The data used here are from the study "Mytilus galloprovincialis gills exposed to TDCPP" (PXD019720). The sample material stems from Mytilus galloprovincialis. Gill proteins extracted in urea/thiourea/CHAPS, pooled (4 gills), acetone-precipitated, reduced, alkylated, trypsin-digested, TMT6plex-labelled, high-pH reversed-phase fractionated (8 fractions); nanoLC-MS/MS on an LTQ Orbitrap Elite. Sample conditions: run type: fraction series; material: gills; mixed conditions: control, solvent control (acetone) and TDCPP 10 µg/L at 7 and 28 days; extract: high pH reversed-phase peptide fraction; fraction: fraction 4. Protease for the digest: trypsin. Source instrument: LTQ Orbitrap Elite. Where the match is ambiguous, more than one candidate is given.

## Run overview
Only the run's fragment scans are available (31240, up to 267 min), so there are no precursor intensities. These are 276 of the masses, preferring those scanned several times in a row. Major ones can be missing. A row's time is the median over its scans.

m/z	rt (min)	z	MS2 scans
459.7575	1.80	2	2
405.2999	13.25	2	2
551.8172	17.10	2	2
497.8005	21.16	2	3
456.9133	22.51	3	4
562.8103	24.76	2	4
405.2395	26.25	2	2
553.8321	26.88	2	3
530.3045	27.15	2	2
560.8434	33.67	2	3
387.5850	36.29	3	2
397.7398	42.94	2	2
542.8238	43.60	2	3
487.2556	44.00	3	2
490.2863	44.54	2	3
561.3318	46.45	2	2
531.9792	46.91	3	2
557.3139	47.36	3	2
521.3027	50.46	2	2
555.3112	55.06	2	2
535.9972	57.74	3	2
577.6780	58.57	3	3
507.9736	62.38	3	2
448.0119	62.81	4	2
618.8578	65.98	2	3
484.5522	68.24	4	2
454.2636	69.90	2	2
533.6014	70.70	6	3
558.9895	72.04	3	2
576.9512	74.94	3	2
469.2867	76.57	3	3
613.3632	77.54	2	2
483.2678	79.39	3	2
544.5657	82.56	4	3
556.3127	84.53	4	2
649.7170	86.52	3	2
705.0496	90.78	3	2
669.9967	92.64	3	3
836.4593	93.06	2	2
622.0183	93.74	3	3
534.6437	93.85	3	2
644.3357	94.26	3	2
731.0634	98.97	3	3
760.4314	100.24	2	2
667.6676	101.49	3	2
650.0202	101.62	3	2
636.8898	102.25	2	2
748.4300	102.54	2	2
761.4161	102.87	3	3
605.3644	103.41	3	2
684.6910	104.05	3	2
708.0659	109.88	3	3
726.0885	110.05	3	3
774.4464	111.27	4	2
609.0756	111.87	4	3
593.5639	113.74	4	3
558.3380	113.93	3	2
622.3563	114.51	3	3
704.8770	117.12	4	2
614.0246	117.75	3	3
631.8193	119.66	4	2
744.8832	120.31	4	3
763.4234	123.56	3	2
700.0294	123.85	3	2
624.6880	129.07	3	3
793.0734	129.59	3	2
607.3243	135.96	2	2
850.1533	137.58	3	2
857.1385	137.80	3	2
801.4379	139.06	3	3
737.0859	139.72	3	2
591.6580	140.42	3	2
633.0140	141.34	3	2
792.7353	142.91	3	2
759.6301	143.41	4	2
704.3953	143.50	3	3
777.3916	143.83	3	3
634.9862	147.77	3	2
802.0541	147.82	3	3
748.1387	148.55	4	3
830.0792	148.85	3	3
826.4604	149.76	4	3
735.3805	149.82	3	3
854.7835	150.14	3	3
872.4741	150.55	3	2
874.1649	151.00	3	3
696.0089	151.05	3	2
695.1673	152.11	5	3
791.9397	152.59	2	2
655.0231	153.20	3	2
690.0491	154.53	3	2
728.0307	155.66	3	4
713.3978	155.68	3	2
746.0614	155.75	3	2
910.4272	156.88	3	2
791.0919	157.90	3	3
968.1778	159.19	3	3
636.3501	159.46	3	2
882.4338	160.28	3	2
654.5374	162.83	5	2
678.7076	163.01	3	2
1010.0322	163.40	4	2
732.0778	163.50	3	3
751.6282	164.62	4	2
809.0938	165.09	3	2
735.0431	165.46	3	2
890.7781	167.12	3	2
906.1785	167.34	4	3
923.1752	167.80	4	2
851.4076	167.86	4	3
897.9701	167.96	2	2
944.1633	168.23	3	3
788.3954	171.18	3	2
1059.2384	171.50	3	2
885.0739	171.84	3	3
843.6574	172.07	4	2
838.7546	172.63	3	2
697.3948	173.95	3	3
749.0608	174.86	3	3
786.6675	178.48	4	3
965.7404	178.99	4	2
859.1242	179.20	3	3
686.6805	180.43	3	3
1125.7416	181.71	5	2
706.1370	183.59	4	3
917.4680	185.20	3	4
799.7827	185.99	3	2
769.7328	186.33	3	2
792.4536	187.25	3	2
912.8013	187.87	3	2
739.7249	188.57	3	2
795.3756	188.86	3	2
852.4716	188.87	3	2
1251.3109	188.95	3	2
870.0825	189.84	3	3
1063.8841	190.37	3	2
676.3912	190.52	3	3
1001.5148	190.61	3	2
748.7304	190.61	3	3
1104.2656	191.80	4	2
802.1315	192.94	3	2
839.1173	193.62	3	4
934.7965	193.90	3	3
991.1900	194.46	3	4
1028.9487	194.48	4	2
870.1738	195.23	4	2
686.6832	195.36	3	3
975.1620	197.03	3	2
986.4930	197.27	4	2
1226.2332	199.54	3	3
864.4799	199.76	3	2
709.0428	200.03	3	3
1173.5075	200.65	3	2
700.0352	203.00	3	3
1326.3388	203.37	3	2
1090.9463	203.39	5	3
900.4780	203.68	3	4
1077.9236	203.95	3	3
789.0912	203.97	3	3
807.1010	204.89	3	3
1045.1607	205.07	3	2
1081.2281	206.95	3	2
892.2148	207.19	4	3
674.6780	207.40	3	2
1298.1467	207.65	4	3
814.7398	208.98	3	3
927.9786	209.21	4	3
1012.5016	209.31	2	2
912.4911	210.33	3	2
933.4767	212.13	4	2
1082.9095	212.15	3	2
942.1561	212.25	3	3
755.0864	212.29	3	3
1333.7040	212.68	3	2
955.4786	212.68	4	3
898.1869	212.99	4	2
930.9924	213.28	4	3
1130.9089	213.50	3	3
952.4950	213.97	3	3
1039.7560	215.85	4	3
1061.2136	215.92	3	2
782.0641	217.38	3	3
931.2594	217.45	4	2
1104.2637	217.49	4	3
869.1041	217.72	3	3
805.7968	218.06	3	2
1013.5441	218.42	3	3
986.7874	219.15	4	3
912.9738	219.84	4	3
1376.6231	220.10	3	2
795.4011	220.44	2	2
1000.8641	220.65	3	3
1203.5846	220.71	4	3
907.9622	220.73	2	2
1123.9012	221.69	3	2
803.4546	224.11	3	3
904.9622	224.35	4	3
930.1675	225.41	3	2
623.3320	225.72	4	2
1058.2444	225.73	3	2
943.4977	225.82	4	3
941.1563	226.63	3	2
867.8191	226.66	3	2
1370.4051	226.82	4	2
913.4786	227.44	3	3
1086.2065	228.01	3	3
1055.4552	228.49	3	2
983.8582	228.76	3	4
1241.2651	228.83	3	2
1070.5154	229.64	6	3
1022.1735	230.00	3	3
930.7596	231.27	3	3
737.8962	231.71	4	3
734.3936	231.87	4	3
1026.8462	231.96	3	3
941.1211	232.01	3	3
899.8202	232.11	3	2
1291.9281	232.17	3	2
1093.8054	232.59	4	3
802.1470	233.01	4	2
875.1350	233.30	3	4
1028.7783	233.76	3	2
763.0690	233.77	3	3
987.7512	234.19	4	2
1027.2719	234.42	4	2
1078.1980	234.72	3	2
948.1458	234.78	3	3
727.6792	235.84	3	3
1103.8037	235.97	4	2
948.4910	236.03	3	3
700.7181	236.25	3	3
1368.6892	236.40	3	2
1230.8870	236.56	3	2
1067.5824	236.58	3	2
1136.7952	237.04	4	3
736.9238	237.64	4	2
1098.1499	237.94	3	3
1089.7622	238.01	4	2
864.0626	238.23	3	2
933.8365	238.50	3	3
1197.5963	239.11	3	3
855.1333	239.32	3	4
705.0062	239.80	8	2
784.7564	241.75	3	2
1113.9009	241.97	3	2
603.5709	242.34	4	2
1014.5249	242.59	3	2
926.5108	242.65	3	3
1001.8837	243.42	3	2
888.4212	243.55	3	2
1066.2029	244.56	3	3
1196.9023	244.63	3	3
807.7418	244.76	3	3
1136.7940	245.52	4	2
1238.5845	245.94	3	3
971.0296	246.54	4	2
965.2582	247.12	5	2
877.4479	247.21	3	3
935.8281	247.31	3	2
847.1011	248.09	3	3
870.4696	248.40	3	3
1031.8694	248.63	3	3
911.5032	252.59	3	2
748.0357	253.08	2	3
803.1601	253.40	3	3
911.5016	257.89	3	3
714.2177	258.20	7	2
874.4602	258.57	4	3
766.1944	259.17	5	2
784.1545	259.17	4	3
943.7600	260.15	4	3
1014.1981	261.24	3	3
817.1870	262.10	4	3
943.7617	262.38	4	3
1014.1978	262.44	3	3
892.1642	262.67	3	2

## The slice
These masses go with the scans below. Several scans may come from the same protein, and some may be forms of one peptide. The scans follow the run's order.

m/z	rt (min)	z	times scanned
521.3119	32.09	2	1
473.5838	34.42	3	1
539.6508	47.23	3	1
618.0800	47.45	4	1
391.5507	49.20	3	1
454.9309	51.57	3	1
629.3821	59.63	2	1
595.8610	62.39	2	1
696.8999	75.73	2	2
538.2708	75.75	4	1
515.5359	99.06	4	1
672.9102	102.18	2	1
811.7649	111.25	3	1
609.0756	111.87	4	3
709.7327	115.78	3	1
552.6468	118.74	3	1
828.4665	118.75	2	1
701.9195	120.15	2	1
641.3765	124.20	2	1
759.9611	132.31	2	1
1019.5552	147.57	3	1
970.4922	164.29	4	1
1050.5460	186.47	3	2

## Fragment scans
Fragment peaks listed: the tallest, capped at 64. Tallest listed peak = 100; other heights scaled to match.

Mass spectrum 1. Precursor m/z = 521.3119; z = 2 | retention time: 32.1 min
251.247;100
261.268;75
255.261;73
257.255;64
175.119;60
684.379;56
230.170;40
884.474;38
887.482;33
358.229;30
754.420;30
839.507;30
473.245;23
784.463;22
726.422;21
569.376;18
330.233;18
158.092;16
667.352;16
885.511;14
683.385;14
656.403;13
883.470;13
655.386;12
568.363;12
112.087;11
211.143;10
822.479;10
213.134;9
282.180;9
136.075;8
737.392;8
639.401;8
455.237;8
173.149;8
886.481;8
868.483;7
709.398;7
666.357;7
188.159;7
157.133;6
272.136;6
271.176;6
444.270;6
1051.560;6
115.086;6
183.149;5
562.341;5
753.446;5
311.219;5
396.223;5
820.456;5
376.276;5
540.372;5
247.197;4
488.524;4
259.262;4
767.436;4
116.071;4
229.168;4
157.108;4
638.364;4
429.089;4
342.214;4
Fragment annotation: 175.119 is y1 +R; 569.376 is y5; 656.403 is y6 +S; 784.463 is y7 +Q; 885.511 is y8 +T; 473.245 is b4; 683.385 is b6 +PI; 754.420 is b7 +A; 157.108 is y1-H2O; 158.092 is y1-NH3; 271.176 is y2-NH3; 342.214 is y3-NH3; 767.436 is y7-NH3; 868.483 is y8-NH3; 455.237 is b4-H2O; 666.357 is b6-NH3; 737.392 is b7-NH3; 655.386 is a6; 726.422 is a7; 282.180 is internal-PIA; 112.087 is Imm-R-NH3
Proposed peptides: {"RTQSPIALR": "confident, 99%"}
Source protein: Rootletin (MGAL_10B045041, A0A8B6DSH5)

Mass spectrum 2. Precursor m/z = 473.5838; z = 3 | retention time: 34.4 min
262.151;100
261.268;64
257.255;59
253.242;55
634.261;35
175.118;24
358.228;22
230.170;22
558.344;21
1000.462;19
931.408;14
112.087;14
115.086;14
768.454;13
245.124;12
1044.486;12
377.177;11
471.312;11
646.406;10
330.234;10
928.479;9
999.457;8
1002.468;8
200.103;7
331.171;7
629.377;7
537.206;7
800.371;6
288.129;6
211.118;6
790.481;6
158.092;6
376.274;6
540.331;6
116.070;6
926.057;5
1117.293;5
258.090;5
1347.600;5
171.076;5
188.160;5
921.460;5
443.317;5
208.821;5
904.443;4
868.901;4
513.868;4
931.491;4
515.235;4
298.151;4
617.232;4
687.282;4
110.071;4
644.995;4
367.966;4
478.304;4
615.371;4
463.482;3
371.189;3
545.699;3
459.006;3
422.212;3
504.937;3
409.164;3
Fragment annotation: 175.118 is y1 +R; 262.151 is y2 +S; 377.177 is y3 +N(deam); 537.206 is y4 +C(cam); 634.261 is y5 +P; 358.228 is b1 +(tmt)-Q; 471.312 is b2 +I; 558.344 is b3 +S; 629.377 is b4 +A; 158.092 is y1-NH3; 245.124 is y2-NH3; 617.232 is y5-NH3; 931.408 is y8-NH3; 1044.486 is y9-NH3; 540.331 is b3-H2O; 768.454 is b5-NH3; 330.234 is a1; 443.317 is a2; 258.090 is internal-PC(cam); 112.087 is Imm-R-NH3; 230.170 is whole tag
Proposed peptides: {"(tmt)-QISARPC(cam)N(deam)SR": "confident, 99%"}
Source protein: RNA-binding protein Musashi (MGAL_10B071074, A0A8B6E2E1)

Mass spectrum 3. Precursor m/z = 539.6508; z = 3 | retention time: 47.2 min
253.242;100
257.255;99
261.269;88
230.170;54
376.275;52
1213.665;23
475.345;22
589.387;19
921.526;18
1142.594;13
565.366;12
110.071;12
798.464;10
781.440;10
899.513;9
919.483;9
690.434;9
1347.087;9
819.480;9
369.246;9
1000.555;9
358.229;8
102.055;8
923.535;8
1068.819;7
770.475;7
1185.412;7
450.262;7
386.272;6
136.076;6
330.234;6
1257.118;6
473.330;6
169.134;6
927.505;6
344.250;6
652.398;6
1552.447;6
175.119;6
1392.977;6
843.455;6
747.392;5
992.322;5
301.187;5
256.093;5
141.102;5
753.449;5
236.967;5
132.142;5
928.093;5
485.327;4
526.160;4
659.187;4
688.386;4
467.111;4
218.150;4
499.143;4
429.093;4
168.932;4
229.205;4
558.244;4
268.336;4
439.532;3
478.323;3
Fragment annotation: 376.275 is y1 +K(tmt); 475.345 is y2 +V; 589.387 is y3 +N; 690.434 is y4 +T; 819.480 is y5 +E; 386.272 is b1 +(tmt)-R; 798.464 is b5; 927.505 is b6 +E; 1142.594 is b8 +TN; 1213.665 is y9-H2O; 565.366 is b3-NH3; 652.398 is b4-NH3; 781.440 is b5-NH3; 770.475 is a5; 899.513 is a6; 102.055 is Imm-E; 230.170 is whole tag
Proposed peptides: {"(tmt)-RPVSEETNVK(tmt)": "confident, 99%"}
Source protein: Uncharacterized protein (MGAL_10B029245, A0A8B6F6B7)

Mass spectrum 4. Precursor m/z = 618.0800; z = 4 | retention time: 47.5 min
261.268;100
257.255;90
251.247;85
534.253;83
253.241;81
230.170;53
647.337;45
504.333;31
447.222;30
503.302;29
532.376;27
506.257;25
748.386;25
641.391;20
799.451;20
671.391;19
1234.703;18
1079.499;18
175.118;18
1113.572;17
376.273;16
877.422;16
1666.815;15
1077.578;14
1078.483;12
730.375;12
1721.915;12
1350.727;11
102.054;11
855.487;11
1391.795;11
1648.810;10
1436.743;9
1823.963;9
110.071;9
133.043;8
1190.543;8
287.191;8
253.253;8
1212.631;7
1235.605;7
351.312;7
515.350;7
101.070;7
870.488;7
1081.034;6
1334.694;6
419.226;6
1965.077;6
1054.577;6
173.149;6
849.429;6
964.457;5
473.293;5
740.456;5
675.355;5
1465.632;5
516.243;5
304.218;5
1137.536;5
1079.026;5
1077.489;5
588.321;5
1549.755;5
Fragment annotation: 175.118 is y1 +R; 532.376 is y2 +K(tmt); 1391.795 is y8; 1721.915 is y11 +ESN; 287.191 is b1 +(tmt)-G; 447.222 is b2 +C(cam); 534.253 is b3 +S; 647.337 is b4 +I; 748.386 is b5 +T; 877.422 is b6 +E; 964.457 is b7 +S; 1465.632 is b12; 515.350 is y2-NH3; 516.243 is b3-H2O; 730.375 is b5-H2O; 419.226 is a2; 506.257 is a3; 849.429 is a6; 588.321 is internal-DK(tmt)D; 101.070 is Imm-Q; 102.054 is Imm-E; 133.043 is Imm-C(cam); 230.170 is whole tag
Proposed peptides: {"(tmt)-GC(cam)SITESNSGQDK(tmt)DK(tmt)R": "confident, 99%"}
Source protein: NAD-dependent epimerase/dehydratase domain-containing protein (MGAL_10B047431, A0A8B6CYG5)
Another precursor seems to contribute: (tmt)-TATPAQAQDVHQK(tmt) (3+, m/z 618.35): 376.273 is y1; 503.302 is b3; 504.333 is y2; 641.391 is y3; 671.391 is b5; 740.456 is y4; 799.451 is b6; 855.487 is y5; 870.488 is b7; 1054.577 is y7; 1113.572 is b9; 1350.727 is y10

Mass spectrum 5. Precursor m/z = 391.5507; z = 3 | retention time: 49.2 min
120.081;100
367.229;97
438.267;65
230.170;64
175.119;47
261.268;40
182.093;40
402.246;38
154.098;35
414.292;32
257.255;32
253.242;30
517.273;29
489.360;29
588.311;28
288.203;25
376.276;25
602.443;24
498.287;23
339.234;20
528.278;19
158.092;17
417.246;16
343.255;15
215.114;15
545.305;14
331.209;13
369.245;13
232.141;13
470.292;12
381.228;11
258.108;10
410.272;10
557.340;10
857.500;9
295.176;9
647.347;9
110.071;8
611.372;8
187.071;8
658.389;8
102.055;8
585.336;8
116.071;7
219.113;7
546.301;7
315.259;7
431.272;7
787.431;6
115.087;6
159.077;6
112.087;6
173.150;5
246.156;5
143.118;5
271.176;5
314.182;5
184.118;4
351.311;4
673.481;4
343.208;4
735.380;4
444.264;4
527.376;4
Fragment annotation: 175.119 is y1 +R; 232.141 is y2 +G; 331.209 is y3 +V; 402.246 is y4 +A; 517.273 is y5 +D; 588.311 is y6 +A; 735.380 is y7 +F; 367.229 is b1 +(tmt)-H; 184.118 is b1 2+; 438.267 is b2 +A; 585.336 is b3 +F; 158.092 is y1-NH3; 215.114 is y2-NH3; 314.182 is y3-NH3; 339.234 is a1; 410.272 is a2; 557.340 is a3; 159.077 is internal-AD-CO; 187.071 is internal-AD; 219.113 is internal-AF; 258.108 is internal-ADA; 110.071 is Imm-H; 112.087 is Imm-R-NH3; 120.081 is Imm-F; 230.170 is whole tag
Proposed peptides: {"(tmt)-HAFADAVGR": "confident, 99%"}
Source protein: Isocitrate dehydrogenase [NAD] subunit, mitochondrial (MGAL_10B030335, A0A8B6BIP2)

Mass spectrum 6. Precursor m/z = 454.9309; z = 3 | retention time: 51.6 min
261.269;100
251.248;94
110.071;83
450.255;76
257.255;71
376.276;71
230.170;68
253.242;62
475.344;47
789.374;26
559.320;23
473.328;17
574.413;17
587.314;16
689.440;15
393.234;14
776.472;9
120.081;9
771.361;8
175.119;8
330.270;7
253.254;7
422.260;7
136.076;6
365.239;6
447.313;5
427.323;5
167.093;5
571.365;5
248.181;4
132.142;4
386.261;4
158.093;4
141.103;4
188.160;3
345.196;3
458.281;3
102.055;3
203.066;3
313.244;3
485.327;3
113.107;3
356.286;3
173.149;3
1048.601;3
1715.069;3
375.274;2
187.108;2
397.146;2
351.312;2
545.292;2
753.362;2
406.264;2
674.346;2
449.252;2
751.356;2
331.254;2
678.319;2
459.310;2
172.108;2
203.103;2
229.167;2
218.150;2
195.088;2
Fragment annotation: 376.276 is y1 +K(tmt); 475.344 is y2 +V; 574.413 is y3 +V; 689.440 is y4 +D; 776.472 is y5 +S; 393.234 is b1 +(tmt)-Y; 450.255 is b2 +G; 587.314 is b3 +H; 674.346 is b4 +S; 789.374 is b5 +D; 771.361 is b5-H2O; 365.239 is a1; 422.260 is a2; 559.320 is a3; 449.252 is prec-NH3 3+; 167.093 is internal-GH-CO; 195.088 is internal-GH; 203.066 is internal-SD; 397.146 is internal-GHSD; 110.071 is Imm-H; 136.076 is Imm-Y; 230.170 is whole tag
Proposed peptides: {"(tmt)-YGHSDVVK(tmt)": "confident, 99%"}
Source protein: Ion transport domain-containing protein (MGAL_10B009015, A0A8B6GIP7)

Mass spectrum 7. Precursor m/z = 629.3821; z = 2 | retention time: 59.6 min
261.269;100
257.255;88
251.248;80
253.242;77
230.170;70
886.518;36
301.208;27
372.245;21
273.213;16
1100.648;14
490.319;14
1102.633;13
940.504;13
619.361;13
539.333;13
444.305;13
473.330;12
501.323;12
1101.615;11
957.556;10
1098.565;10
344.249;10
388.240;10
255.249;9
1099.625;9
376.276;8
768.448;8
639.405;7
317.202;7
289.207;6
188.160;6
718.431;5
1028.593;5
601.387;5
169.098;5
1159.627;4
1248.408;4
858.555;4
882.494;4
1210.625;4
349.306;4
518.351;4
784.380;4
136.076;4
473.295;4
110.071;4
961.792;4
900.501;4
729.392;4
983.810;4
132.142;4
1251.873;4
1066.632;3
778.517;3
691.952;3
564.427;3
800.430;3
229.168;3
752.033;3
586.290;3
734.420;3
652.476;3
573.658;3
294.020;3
Fragment annotation: 376.276 is y1 +K(tmt); 490.319 is y2 +N; 619.361 is y3 +E; 718.431 is y4 +V; 886.518 is y6 +PA; 957.556 is y7 +A; 301.208 is b1 +(tmt)-A; 372.245 is b2 +A; 639.405 is b5 +PAV; 768.448 is b6 +E; 882.494 is b7 +N; 473.295 is y2-NH3; 273.213 is a1; 344.249 is a2; 230.170 is whole tag
Proposed peptides: {"(tmt)-AAPAVENK(tmt)": "confident, 99%"}
Source protein: Amphiphysin (MGAL_10B030409, A0A8B6E4C0)

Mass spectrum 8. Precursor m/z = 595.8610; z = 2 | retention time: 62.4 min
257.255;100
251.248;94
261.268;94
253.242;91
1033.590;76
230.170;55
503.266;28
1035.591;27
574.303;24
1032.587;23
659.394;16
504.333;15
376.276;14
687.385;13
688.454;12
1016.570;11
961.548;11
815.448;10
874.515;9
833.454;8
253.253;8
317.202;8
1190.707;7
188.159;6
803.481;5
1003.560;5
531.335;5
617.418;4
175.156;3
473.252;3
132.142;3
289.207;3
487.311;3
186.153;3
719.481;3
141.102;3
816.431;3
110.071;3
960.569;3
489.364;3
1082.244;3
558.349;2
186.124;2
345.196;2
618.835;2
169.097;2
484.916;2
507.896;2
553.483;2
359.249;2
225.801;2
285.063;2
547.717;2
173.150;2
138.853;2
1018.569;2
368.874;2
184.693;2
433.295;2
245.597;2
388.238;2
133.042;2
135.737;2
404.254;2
Fragment annotation: 376.276 is y1 +K(tmt); 504.333 is y2 +Q; 617.418 is y3 +I; 688.454 is y4 +A; 803.481 is y5 +D; 874.515 is y6 +A; 317.202 is b1 +(tmt)-S; 388.238 is b2 +A; 503.266 is b3 +D; 574.303 is b4 +A; 687.385 is b5 +I; 815.448 is b6 +Q; 359.249 is y1-NH3; 487.311 is y2-NH3; 289.207 is a1; 659.394 is a5; 1190.707 is prec; 230.170 is whole tag
Proposed peptides: {"(tmt)-SADAIQK(tmt)": "fairly confident, 95%"}
Source protein: Uncharacterized protein (MGAL_10B092381A, A0A8B6BGA0)

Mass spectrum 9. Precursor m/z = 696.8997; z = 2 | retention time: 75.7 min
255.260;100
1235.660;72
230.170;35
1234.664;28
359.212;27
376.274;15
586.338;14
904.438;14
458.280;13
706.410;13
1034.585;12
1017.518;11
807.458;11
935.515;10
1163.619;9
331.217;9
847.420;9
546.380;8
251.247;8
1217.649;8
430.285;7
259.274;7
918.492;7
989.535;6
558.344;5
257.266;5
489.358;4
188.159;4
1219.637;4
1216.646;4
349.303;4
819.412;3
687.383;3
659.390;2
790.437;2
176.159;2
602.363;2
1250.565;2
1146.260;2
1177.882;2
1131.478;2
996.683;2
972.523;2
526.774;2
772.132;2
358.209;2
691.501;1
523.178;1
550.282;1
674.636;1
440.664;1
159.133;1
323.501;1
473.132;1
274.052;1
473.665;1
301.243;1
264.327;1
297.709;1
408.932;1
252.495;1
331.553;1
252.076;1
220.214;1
Fragment annotation: 376.274 is y1 +K(tmt); 489.358 is y2 +I; 546.380 is y3 +G; 807.458 is y5 +NM(ox); 1034.585 is y7 +LN; 359.212 is b1 +(tmt)-E; 586.338 is b3 +LN; 847.420 is b5 +NM(ox); 904.438 is b6 +G; 1017.518 is b7 +I; 790.437 is y5-NH3; 331.217 is a1; 558.344 is a3; 230.170 is whole tag
Proposed peptides: {"(tmt)-ELNNM(ox)GIK(tmt)": "confident, 98%"}
Source protein: Cornifelin-like protein (MGAL_10B038479, A0A8B6FD84)

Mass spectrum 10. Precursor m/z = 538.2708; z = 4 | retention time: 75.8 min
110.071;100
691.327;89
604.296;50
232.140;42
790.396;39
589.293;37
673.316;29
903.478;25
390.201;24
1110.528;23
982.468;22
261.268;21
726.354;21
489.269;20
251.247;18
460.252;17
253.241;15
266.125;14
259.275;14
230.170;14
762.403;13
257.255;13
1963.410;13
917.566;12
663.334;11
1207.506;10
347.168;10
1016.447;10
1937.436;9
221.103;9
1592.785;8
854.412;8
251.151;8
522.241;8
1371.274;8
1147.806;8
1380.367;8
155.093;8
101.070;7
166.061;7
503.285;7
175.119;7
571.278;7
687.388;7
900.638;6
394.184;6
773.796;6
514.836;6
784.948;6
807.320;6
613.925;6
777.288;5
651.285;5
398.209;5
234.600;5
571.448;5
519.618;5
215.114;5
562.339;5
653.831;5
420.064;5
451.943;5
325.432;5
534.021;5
Fragment annotation: 175.119 is y1 +R; 232.140 is y2 +G; 347.168 is y3 +D; 460.252 is y4 +I; 589.293 is y5 +E; 726.354 is y6 +H; 854.412 is y7 +Q; 982.468 is y8 +Q; 1110.528 is y9 +Q; 390.201 is b1 +(tmt)-C(cam); 489.269 is b2 +V; 604.296 is b3 +D; 691.327 is b4 +S; 790.396 is b5 +V; 903.478 is b6 +L; 215.114 is y2-NH3; 571.278 is y5-H2O; 673.316 is b4-H2O; 663.334 is a4; 762.403 is a5; 251.151 is internal-LH; 266.125 is internal-HQ; 394.184 is internal-HQQ; 522.241 is internal-HQQQ; 101.070 is Imm-Q; 110.071 is Imm-H; 230.170 is whole tag
Proposed peptides: {"(tmt)-C(cam)VDSVLHQQQHEIDGR": "confident, 99%"}
Source protein: RNA-binding protein Musashi (MGAL_10B071074, A0A8B6E2E1)

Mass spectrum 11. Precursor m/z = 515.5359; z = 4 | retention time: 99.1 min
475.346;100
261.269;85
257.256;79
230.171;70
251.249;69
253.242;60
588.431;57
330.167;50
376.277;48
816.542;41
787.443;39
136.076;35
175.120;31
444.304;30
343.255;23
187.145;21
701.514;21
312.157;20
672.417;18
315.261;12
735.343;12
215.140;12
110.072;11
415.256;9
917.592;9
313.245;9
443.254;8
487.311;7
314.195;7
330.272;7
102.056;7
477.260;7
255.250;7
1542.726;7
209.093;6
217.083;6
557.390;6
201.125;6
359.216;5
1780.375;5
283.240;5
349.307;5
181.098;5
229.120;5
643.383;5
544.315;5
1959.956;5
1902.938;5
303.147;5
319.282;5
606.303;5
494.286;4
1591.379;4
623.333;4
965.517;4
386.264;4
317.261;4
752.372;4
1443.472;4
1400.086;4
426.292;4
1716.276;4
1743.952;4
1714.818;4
Fragment annotation: 175.120 is y1 +R; 494.286 is y3 +YR; 623.333 is y4 +E; 752.372 is y5 +E; 343.255 is b1 +(tmt)-I; 444.304 is b2 +T; 557.390 is b3 +I; 672.417 is b4 +D; 787.443 is b5 +D; 314.195 is y2-NH3; 477.260 is y3-NH3; 606.303 is y4-NH3; 735.343 is y5-NH3; 426.292 is b2-H2O; 315.261 is a1; 312.157 is internal-TID-H2O; 330.167 is internal-TID; 102.056 is Imm-E; 136.076 is Imm-Y; 230.171 is whole tag
Proposed peptides: {"(tmt)-ITIDDYK(tmt)EEYRR": "confident, 99%"}
Source protein: Nidogen (Entactin) (MGAL_10B003086, A0A8B6HLK7)

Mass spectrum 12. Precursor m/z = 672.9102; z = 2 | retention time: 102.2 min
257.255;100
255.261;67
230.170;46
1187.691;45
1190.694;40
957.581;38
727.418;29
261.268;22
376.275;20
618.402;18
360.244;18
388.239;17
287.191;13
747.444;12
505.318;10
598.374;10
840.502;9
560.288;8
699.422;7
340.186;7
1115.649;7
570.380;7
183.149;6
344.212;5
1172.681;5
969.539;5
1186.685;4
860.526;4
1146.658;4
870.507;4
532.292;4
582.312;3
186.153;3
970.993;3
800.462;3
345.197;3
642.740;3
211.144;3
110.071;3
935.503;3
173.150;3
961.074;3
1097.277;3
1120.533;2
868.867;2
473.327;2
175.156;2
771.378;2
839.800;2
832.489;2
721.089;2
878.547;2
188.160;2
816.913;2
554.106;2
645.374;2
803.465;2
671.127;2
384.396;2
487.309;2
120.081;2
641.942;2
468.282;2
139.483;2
Fragment annotation: 376.275 is y1 +K(tmt); 505.318 is y2 +E; 618.402 is y3 +L; 747.444 is y4 +E; 860.526 is y5 +I; 957.581 is y6 +P; 388.239 is b2 +(tmt)-AS; 598.374 is b4 +PI; 727.418 is b5 +E; 840.502 is b6 +L; 969.539 is b7 +E; 487.309 is y2-H2O; 360.244 is a2; 570.380 is a4; 699.422 is a5; 340.186 is internal-PIE; 582.312 is internal-PIELE; 230.170 is whole tag
Proposed peptides: {"(tmt)-ASPIELEK(tmt)": "tentative, 55%", "something unlisted": "tentative, 45%"}

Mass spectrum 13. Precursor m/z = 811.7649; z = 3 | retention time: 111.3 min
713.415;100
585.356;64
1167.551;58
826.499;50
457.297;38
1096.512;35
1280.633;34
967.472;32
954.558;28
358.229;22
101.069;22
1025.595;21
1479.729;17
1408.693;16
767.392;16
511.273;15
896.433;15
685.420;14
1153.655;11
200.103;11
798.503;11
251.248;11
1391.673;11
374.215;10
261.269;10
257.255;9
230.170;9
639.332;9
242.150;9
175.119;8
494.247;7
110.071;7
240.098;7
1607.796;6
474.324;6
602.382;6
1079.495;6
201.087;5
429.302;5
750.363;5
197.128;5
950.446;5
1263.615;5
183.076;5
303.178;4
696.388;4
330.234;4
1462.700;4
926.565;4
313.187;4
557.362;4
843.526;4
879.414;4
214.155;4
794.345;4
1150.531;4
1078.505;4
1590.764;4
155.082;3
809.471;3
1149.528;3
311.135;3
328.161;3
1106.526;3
Fragment annotation: 175.119 is y1 +R; 303.178 is y2 +Q; 374.215 is y3 +A; 511.273 is y4 +H; 639.332 is y5 +Q; 767.392 is y6 +Q; 896.433 is y7 +E; 967.472 is y8 +A; 1096.512 is y9 +E; 1167.551 is y10 +A; 1280.633 is y11 +L; 1408.693 is y12 +Q; 1479.729 is y13 +A; 1607.796 is y14 +Q; 358.229 is b1 +(tmt)-Q; 457.297 is b2 +V; 585.356 is b3 +Q; 713.415 is b4 +Q; 826.499 is b5 +L; 954.558 is b6 +Q; 1025.595 is b7 +A; 1153.655 is b8 +Q; 494.247 is y4-NH3; 750.363 is y6-NH3; 879.414 is y7-NH3; 950.446 is y8-NH3; 1078.505 is y9-H2O; 1079.495 is y9-NH3; 1150.531 is y10-NH3; 1263.615 is y11-NH3; 1391.673 is y12-NH3; 1462.700 is y13-NH3; 1590.764 is y14-NH3; 696.388 is b4-NH3; 809.471 is b5-NH3; 330.234 is a1; 429.302 is a2; 557.362 is a3; 685.420 is a4; 798.503 is a5; 926.565 is a6; 183.076 is internal-AE-H2O; 200.103 is internal-QA; 201.087 is internal-AE; 214.155 is internal-QL-CO; 242.150 is internal-QL; 313.187 is internal-LQA; 328.161 is internal-QAQ; 110.071 is Imm-H; 230.170 is whole tag
Proposed peptides: {"(tmt)-QVQQLQAQLAEAEQQHAQR": "confident, 99%"}
Source protein: Rootletin (MGAL_10B045041, A0A8B6DSH5)

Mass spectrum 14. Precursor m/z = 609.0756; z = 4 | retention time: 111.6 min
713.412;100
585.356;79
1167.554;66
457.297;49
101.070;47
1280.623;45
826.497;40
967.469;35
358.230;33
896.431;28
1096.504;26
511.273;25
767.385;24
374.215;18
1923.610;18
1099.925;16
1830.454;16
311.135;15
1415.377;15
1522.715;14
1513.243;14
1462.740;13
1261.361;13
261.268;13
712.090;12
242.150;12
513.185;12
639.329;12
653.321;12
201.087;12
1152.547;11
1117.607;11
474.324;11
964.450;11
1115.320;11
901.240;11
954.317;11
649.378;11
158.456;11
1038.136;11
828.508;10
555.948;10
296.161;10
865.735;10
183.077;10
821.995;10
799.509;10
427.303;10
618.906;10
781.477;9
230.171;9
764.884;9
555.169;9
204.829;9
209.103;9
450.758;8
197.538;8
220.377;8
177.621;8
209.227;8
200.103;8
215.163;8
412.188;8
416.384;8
Same neutral mass as scan 13, at another charge and at about the same time. The peaks in common include that scan's y4, y5, y6, y7, y8, y9, y10 and y11.
Fragment annotation: 374.215 is y3 +AQR; 511.273 is y4 +H; 639.329 is y5 +Q; 767.385 is y6 +Q; 896.431 is y7 +E; 967.469 is y8 +A; 1096.504 is y9 +E; 1167.554 is y10 +A; 1280.623 is y11 +L; 358.230 is b1 +(tmt)-Q; 457.297 is b2 +V; 585.356 is b3 +Q; 713.412 is b4 +Q; 826.497 is b5 +L; 183.077 is internal-AE-H2O; 200.103 is internal-QA; 201.087 is internal-AE; 209.103 is internal-HA; 242.150 is internal-QL; 101.070 is Imm-Q; 230.171 is whole tag
Proposed peptides: {"(tmt)-QVQQLQAQLAEAEQQHAQR": "confident, 99%"}
Source protein: Rootletin (MGAL_10B045041, A0A8B6DSH5)

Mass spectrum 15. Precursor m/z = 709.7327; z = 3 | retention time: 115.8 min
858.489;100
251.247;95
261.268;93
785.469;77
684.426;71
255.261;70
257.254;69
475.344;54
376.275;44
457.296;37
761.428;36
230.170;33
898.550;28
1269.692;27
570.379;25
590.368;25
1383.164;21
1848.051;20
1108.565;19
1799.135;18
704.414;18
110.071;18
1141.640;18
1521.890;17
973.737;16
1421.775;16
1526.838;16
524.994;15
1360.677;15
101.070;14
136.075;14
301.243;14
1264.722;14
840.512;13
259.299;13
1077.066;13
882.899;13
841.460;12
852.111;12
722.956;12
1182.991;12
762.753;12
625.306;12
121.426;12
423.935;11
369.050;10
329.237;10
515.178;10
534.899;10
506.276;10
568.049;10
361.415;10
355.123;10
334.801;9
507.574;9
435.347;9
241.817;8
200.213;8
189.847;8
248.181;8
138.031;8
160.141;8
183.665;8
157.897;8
Fragment annotation: 376.275 is y1 +K(tmt); 475.344 is y2 +V; 590.368 is y3 +D; 704.414 is y4 +N; 761.428 is y5 +G; 858.489 is y6 +P; 329.237 is b1 +(tmt)-V; 457.296 is b2 +Q; 570.379 is b3 +L; 684.426 is b4 +N; 785.469 is b5 +T; 898.550 is b6 +L; 1269.692 is b9 +QNE; 841.460 is y6-NH3; 301.243 is a1; 101.070 is Imm-Q; 230.170 is whole tag
Proposed peptides: {"(tmt)-VQLNTLQNEPGNDVK(tmt)": "confident, 99%"}
Source protein: Peroxisomal 3,2-trans-enoyl-CoA isomerase (MGAL_10B014158, A0A8B6FNX0)

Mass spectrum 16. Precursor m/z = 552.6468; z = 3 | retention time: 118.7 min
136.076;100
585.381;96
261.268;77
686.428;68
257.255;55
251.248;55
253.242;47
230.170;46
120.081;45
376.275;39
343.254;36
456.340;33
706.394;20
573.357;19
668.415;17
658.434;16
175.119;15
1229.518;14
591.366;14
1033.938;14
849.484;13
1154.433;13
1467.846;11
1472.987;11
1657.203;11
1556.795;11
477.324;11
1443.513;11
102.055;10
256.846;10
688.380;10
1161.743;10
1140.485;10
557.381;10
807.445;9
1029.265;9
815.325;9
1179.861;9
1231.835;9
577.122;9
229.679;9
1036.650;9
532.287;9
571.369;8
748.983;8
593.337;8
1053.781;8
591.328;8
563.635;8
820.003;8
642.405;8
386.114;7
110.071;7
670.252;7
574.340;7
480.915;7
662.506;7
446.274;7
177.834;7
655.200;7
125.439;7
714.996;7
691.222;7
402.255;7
Fragment annotation: 376.275 is y1 +K(tmt); 477.324 is y2 +T; 591.366 is y3 +N; 706.394 is y4 +D; 807.445 is y5 +T; 343.254 is b1 +(tmt)-I; 456.340 is b2 +L; 585.381 is b3 +E; 686.428 is b4 +T; 849.484 is b5 +Y; 573.357 is y3-H2O; 574.340 is y3-NH3; 688.380 is y4-H2O; 668.415 is b4-H2O; 557.381 is a3; 658.434 is a4; 102.055 is Imm-E; 136.076 is Imm-Y; 230.170 is whole tag
Proposed peptides: {"(tmt)-ILETYTDNTK(tmt)": "confident, 99%"}
Source protein: Poly [ADP-ribose] polymerase (MGAL_10B072802, A0A8B6CNC1)

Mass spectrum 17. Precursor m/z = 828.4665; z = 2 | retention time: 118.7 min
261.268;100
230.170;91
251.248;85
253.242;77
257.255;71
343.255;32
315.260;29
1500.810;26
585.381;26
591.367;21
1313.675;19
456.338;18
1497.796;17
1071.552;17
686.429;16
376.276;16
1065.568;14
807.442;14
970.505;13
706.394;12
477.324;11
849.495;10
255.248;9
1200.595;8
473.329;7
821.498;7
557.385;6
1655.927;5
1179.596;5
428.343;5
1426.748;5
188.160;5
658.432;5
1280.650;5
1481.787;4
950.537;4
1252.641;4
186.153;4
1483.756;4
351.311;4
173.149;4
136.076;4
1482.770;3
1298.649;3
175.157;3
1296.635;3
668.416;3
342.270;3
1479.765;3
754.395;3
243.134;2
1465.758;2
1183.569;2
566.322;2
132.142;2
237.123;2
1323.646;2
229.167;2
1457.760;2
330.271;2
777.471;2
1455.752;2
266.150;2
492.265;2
Same neutral mass as scan 16, in a different charge state and at about the same time. The peaks in common include scan 16's b3, b4, b5, y1, y2, y3, y4 and y5.
Fragment annotation: 376.276 is y1 +K(tmt); 477.324 is y2 +T; 591.367 is y3 +N; 706.394 is y4 +D; 807.442 is y5 +T; 970.505 is y6 +Y; 1071.552 is y7 +T; 1200.595 is y8 +E; 1313.675 is y9 +L; 343.255 is b1 +(tmt)-I; 456.338 is b2 +L; 585.381 is b3 +E; 686.429 is b4 +T; 849.495 is b5 +Y; 950.537 is b6 +T; 1065.568 is b7 +D; 1280.650 is b9 +NT; 1183.569 is y8-NH3; 668.416 is b4-H2O; 315.260 is a1; 428.343 is a2; 557.385 is a3; 658.432 is a4; 821.498 is a5; 1655.927 is prec; 136.076 is Imm-Y; 230.170 is whole tag
Proposed peptides: {"(tmt)-ILETYTDNTK(tmt)": "confident, 99%"}
Source protein: Poly [ADP-ribose] polymerase (MGAL_10B072802, A0A8B6CNC1)

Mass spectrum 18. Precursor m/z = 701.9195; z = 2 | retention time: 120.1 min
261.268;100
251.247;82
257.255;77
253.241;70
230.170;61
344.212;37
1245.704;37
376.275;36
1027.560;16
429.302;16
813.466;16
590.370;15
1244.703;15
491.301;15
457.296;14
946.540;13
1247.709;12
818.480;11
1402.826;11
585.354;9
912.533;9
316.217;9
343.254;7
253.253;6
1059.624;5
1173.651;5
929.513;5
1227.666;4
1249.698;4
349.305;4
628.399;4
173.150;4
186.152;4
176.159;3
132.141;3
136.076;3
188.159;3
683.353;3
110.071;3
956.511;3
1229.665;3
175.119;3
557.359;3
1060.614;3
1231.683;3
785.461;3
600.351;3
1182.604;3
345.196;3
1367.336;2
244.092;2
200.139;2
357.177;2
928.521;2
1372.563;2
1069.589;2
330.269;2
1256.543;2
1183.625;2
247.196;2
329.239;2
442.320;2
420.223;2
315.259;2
Fragment annotation: 376.275 is y1 +K(tmt); 491.301 is y2 +D; 590.370 is y3 +V; 818.480 is y5 +DI; 946.540 is y6 +Q; 1059.624 is y7 +I; 344.212 is b1 +(tmt)-N; 457.296 is b2 +I; 585.354 is b3 +Q; 813.466 is b5 +DI; 912.533 is b6 +V; 1027.560 is b7 +D; 928.521 is y6-H2O; 929.513 is y6-NH3; 683.353 is b4-NH3; 316.217 is a1; 429.302 is a2; 557.359 is a3; 1402.826 is prec; 357.177 is internal-IQD; 230.170 is whole tag
Proposed peptides: {"(tmt)-NIQDIVDK(tmt)": "confident, 99%"}
Source protein: Fragile X mental retardation protein (MGAL_10B073588, A0A8B6G7G7)

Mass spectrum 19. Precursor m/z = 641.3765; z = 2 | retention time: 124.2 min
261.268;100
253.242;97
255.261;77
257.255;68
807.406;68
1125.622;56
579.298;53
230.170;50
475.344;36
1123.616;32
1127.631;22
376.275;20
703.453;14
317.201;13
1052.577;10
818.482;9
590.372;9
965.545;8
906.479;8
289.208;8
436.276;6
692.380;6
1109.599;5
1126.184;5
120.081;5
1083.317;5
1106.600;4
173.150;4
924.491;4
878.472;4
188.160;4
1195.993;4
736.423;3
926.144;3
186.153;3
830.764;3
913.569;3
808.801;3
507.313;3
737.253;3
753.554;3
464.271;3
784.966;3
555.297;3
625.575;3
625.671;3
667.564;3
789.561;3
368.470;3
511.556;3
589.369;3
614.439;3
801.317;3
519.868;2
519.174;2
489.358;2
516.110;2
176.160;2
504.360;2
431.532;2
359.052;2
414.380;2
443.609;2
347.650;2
Fragment annotation: 376.275 is y1 +K(tmt); 475.344 is y2 +V; 590.372 is y3 +D; 703.453 is y4 +I; 818.482 is y5 +D; 965.545 is y6 +F; 317.201 is b1 +(tmt)-S; 464.271 is b2 +F; 579.298 is b3 +D; 692.380 is b4 +I; 807.406 is b5 +D; 906.479 is b6 +V; 289.208 is a1; 436.276 is a2; 120.081 is Imm-F; 230.170 is whole tag
Proposed peptides: {"(tmt)-SFDIDVK(tmt)": "confident, 99%"}
Source protein: Poly [ADP-ribose] polymerase (MGAL_10B072802, A0A8B6CNC1)

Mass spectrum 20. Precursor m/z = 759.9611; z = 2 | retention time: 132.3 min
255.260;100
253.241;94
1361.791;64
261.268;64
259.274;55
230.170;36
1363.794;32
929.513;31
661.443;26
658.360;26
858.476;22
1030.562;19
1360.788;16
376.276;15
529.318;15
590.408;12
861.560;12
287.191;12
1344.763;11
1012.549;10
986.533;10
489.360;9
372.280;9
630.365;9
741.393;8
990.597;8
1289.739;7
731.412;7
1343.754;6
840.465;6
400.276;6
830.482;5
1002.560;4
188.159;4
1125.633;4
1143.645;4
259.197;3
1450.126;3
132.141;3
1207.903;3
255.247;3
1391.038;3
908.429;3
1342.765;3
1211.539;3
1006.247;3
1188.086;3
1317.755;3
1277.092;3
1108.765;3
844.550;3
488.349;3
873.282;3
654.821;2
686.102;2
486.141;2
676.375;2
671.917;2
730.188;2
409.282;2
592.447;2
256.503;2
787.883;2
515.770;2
Fragment annotation: 376.276 is y1 +K(tmt); 489.360 is y2 +L; 590.408 is y3 +T; 661.443 is y4 +A; 861.560 is y6 +TV; 990.597 is y7 +E; 287.191 is b1 +(tmt)-G; 400.276 is b2 +L; 529.318 is b3 +E; 658.360 is b4 +E; 858.476 is b6 +TV; 929.513 is b7 +A; 1030.562 is b8 +T; 1143.645 is b9 +L; 741.393 is b5-H2O; 840.465 is b6-H2O; 1012.549 is b8-H2O; 1125.633 is b9-H2O; 259.197 is a1; 372.280 is a2; 630.365 is a4; 830.482 is a6; 1002.560 is a8; 230.170 is whole tag
Proposed peptides: {"(tmt)-GLEETVATLK(tmt)": "confident, 99%"}
Source protein: Rootletin (MGAL_10B045041, A0A8B6DSH5)

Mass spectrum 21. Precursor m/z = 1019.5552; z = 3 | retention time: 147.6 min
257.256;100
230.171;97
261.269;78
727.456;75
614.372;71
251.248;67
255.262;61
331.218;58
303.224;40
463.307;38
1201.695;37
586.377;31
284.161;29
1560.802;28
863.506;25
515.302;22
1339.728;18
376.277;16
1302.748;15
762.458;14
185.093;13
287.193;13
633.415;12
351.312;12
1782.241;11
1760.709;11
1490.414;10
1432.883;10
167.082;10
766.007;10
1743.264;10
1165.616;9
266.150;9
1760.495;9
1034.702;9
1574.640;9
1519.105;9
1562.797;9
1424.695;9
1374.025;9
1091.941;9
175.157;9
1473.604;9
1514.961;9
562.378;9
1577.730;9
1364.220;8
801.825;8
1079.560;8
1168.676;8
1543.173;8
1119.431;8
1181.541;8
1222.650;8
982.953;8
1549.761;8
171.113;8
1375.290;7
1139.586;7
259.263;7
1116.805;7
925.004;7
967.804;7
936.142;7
Fragment annotation: 376.277 is y1 +K(tmt); 463.307 is y2 +S; 562.378 is y3 +V; 633.415 is y4 +A; 762.458 is y5 +E; 863.506 is y6 +T; 1201.695 is y10; 1302.748 is y11 +T; 1165.616 is y21 2+; 331.218 is b1 +(tmt)-T; 515.302 is b3 +PS; 614.372 is b4 +V; 727.456 is b5 +I; 1339.728 is b11; 1139.586 is b21-NH3 2+; 303.224 is a1; 586.377 is a4; 266.150 is internal-PSV-H2O; 284.161 is internal-PSV; 230.171 is whole tag
Proposed peptides: {"(tmt)-TPSVIPTLEGDSGRDTPAAVTEAVSK(tmt)": "confident, 99%"}
Source protein: Uncharacterized protein (MGAL_10B092381A, A0A8B6BGA0)

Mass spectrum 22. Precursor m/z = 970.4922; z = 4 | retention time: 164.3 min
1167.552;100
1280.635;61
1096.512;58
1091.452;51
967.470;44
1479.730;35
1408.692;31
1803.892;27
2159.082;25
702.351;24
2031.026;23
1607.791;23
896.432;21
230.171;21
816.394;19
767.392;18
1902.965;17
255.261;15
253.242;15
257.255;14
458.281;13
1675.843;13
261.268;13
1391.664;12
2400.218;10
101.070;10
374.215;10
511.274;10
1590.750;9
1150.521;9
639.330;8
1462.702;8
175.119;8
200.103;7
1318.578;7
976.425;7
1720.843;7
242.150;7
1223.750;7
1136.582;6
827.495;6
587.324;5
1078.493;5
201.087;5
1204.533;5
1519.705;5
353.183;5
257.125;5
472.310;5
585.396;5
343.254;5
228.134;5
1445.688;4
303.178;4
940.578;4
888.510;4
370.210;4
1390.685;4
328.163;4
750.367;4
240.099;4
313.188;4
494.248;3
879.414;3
Against scan 14, the neutral mass is about 1445.67 Da heavier. Recurring here: scan 14's y4, y5, y6, y7, y8, y9, y10 and y11. Shifted by that mass: that scan's b1 to 1803.892 (b11 here), b2 to 1902.965 (b12 here), b3 to 2031.026 (b13 here), b4 to 2159.082 (b14 here).
Fragment annotation: 175.119 is y1 +R; 303.178 is y2 +Q; 374.215 is y3 +A; 511.274 is y4 +H; 639.330 is y5 +Q; 767.392 is y6 +Q; 896.432 is y7 +E; 967.470 is y8 +A; 1096.512 is y9 +E; 1167.552 is y10 +A; 1280.635 is y11 +L; 1408.692 is y12 +Q; 1479.730 is y13 +A; 1607.791 is y14 +Q; 343.254 is b1 +(tmt)-L; 458.281 is b2 +D; 587.324 is b3 +E; 702.351 is b4 +D; 816.394 is b5 +N; 976.425 is b6 +C(cam); 1091.452 is b7 +D; 1204.533 is b8 +L; 1318.578 is b9 +N; 1675.843 is b10 +K(tmt); 1803.892 is b11 +Q; 1902.965 is b12 +V; 2031.026 is b13 +Q; 2159.082 is b14 +Q; 1136.582 is b15 2+ +L; 2400.218 is b16 +Q; 494.248 is y4-NH3; 750.367 is y6-NH3; 879.414 is y7-NH3; 1078.493 is y9-H2O; 1150.521 is y10-NH3; 1390.685 is y12-H2O; 1391.664 is y12-NH3; 1462.702 is y13-NH3; 1590.750 is y14-NH3; 200.103 is internal-QA; 201.087 is internal-AE; 228.134 is internal-LN; 242.150 is internal-QL; 257.125 is internal-QQ; 313.188 is internal-LQA; 328.163 is internal-QAQ; 370.210 is internal-QQL; 472.310 is internal-NK(tmt); 585.396 is internal-LNK(tmt); 101.070 is Imm-Q; 230.171 is whole tag
Proposed peptides: {"(tmt)-LDEDNC(cam)DLNK(tmt)QVQQLQAQLAEAEQQHAQR": "confident, 99%"}
Source protein: Rootletin (MGAL_10B045041, A0A8B6DSH5)

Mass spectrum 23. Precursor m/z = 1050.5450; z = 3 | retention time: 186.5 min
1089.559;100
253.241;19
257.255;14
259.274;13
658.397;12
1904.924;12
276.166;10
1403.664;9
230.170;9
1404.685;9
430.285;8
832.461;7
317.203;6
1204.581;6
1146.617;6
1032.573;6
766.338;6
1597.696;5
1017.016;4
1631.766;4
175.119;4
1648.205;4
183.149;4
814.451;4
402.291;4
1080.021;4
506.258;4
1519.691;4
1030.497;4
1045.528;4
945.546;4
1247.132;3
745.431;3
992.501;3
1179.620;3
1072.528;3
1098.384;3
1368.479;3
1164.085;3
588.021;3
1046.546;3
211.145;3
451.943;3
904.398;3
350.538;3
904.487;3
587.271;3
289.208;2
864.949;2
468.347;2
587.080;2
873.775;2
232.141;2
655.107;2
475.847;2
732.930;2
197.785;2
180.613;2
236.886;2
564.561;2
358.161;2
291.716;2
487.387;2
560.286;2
Fragment annotation: 175.119 is y1 +R; 276.166 is y2 +T; 506.258 is y4 +TE; 766.338 is y6 +ME; 992.501 is y8 +LI; 1089.559 is y9 +P; 1204.581 is y10 +D; 1904.924 is y16; 317.203 is b1 +(tmt)-S; 430.285 is b2 +I; 658.397 is b4 +LD; 745.431 is b5 +S; 832.461 is b6 +S; 945.546 is b7 +L; 1032.573 is b8 +S; 1146.617 is b9 +N; 1072.528 is y9-NH3; 814.451 is b6-H2O; 864.949 is b14-NH3 2+; 289.208 is a1; 402.291 is a2; 183.149 is internal-PL-CO; 211.145 is internal-PL; 230.170 is whole tag
Proposed peptides: {"(tmt)-SILDSSLSNVTRDQSLDPLIMETETR": "confident, 99%"}
Source protein: Rootletin (MGAL_10B045041, A0A8B6DSH5)

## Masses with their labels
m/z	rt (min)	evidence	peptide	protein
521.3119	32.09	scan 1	RTQSPIALR	Rootletin (A0A8B6DSH5)
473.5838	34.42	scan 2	(tmt)-QISARPC(cam)N(deam)SR	RNA-binding protein Musashi (A0A8B6E2E1)
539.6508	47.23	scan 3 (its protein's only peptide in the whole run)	(tmt)-RPVSEETNVK(tmt)	Uncharacterized protein (A0A8B6F6B7) (rests on one peptide)
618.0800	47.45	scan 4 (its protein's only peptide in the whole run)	(tmt)-GC(cam)SITESNSGQDK(tmt)DK(tmt)R	NAD-dependent epimerase/dehydratase domain-containing protein (A0A8B6CYG5) (rests on one peptide)
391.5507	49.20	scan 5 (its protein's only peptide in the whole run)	(tmt)-HAFADAVGR	Isocitrate dehydrogenase [NAD] subunit, mitochondrial (A0A8B6BIP2) (rests on one peptide)
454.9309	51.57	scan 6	(tmt)-YGHSDVVK(tmt)	Ion transport domain-containing protein (A0A8B6GIP7)
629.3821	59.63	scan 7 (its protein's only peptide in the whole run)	(tmt)-AAPAVENK(tmt)	Amphiphysin (A0A8B6E4C0) (rests on one peptide)
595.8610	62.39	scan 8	(tmt)-SADAIQK(tmt)	Uncharacterized protein (A0A8B6BGA0)
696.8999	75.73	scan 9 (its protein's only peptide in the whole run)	(tmt)-ELNNM(ox)GIK(tmt)	Cornifelin-like protein (A0A8B6FD84) (rests on one peptide)
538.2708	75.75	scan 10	(tmt)-C(cam)VDSVLHQQQHEIDGR	RNA-binding protein Musashi (A0A8B6E2E1)
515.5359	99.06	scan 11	(tmt)-ITIDDYK(tmt)EEYRR	Nidogen (Entactin) (A0A8B6HLK7)
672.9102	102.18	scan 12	(tmt)-ASPIELEK(tmt) (uncertain)	-
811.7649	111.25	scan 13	(tmt)-QVQQLQAQLAEAEQQHAQR	Rootletin (A0A8B6DSH5)
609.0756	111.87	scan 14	(tmt)-QVQQLQAQLAEAEQQHAQR	Rootletin (A0A8B6DSH5)
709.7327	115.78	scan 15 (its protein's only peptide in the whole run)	(tmt)-VQLNTLQNEPGNDVK(tmt)	Peroxisomal 3,2-trans-enoyl-CoA isomerase (A0A8B6FNX0) (rests on one peptide)
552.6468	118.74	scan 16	(tmt)-ILETYTDNTK(tmt)	Poly [ADP-ribose] polymerase (A0A8B6CNC1)
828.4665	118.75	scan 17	(tmt)-ILETYTDNTK(tmt)	Poly [ADP-ribose] polymerase (A0A8B6CNC1)
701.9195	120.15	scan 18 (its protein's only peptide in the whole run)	(tmt)-NIQDIVDK(tmt)	Fragile X mental retardation protein (A0A8B6G7G7) (rests on one peptide)
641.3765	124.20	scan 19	(tmt)-SFDIDVK(tmt)	Poly [ADP-ribose] polymerase (A0A8B6CNC1)
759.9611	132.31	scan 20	(tmt)-GLEETVATLK(tmt)	Rootletin (A0A8B6DSH5)
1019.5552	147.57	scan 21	(tmt)-TPSVIPTLEGDSGRDTPAAVTEAVSK(tmt)	Uncharacterized protein (A0A8B6BGA0)
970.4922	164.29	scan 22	(tmt)-LDEDNC(cam)DLNK(tmt)QVQQLQAQLAEAEQQHAQR	Rootletin (A0A8B6DSH5)
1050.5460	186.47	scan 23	(tmt)-SILDSSLSNVTRDQSLDPLIMETETR	Rootletin (A0A8B6DSH5)

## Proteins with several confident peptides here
- Scans 1, 13, 14, 20, 22 and 23: 5 peptides of Rootletin (MGAL_10B045041, A0A8B6DSH5). These scans cover residues 13-41, 84-93, 122-147 and 188-196 of its 201 residues.
- Scans 2 and 10: 2 peptides of RNA-binding protein Musashi (MGAL_10B071074, A0A8B6E2E1). These scans cover residues 62-87 of its 87 residues.
- Scans 8 and 21: 2 peptides of Uncharacterized protein (MGAL_10B092381A, A0A8B6BGA0). These scans cover residues 85-91 and 102-127 of its 848 residues.
- Scans 16, 17 and 19: 2 peptides of Poly [ADP-ribose] polymerase (MGAL_10B072802, A0A8B6CNC1). These scans cover residues 202-208 and 335-344 of its 528 residues.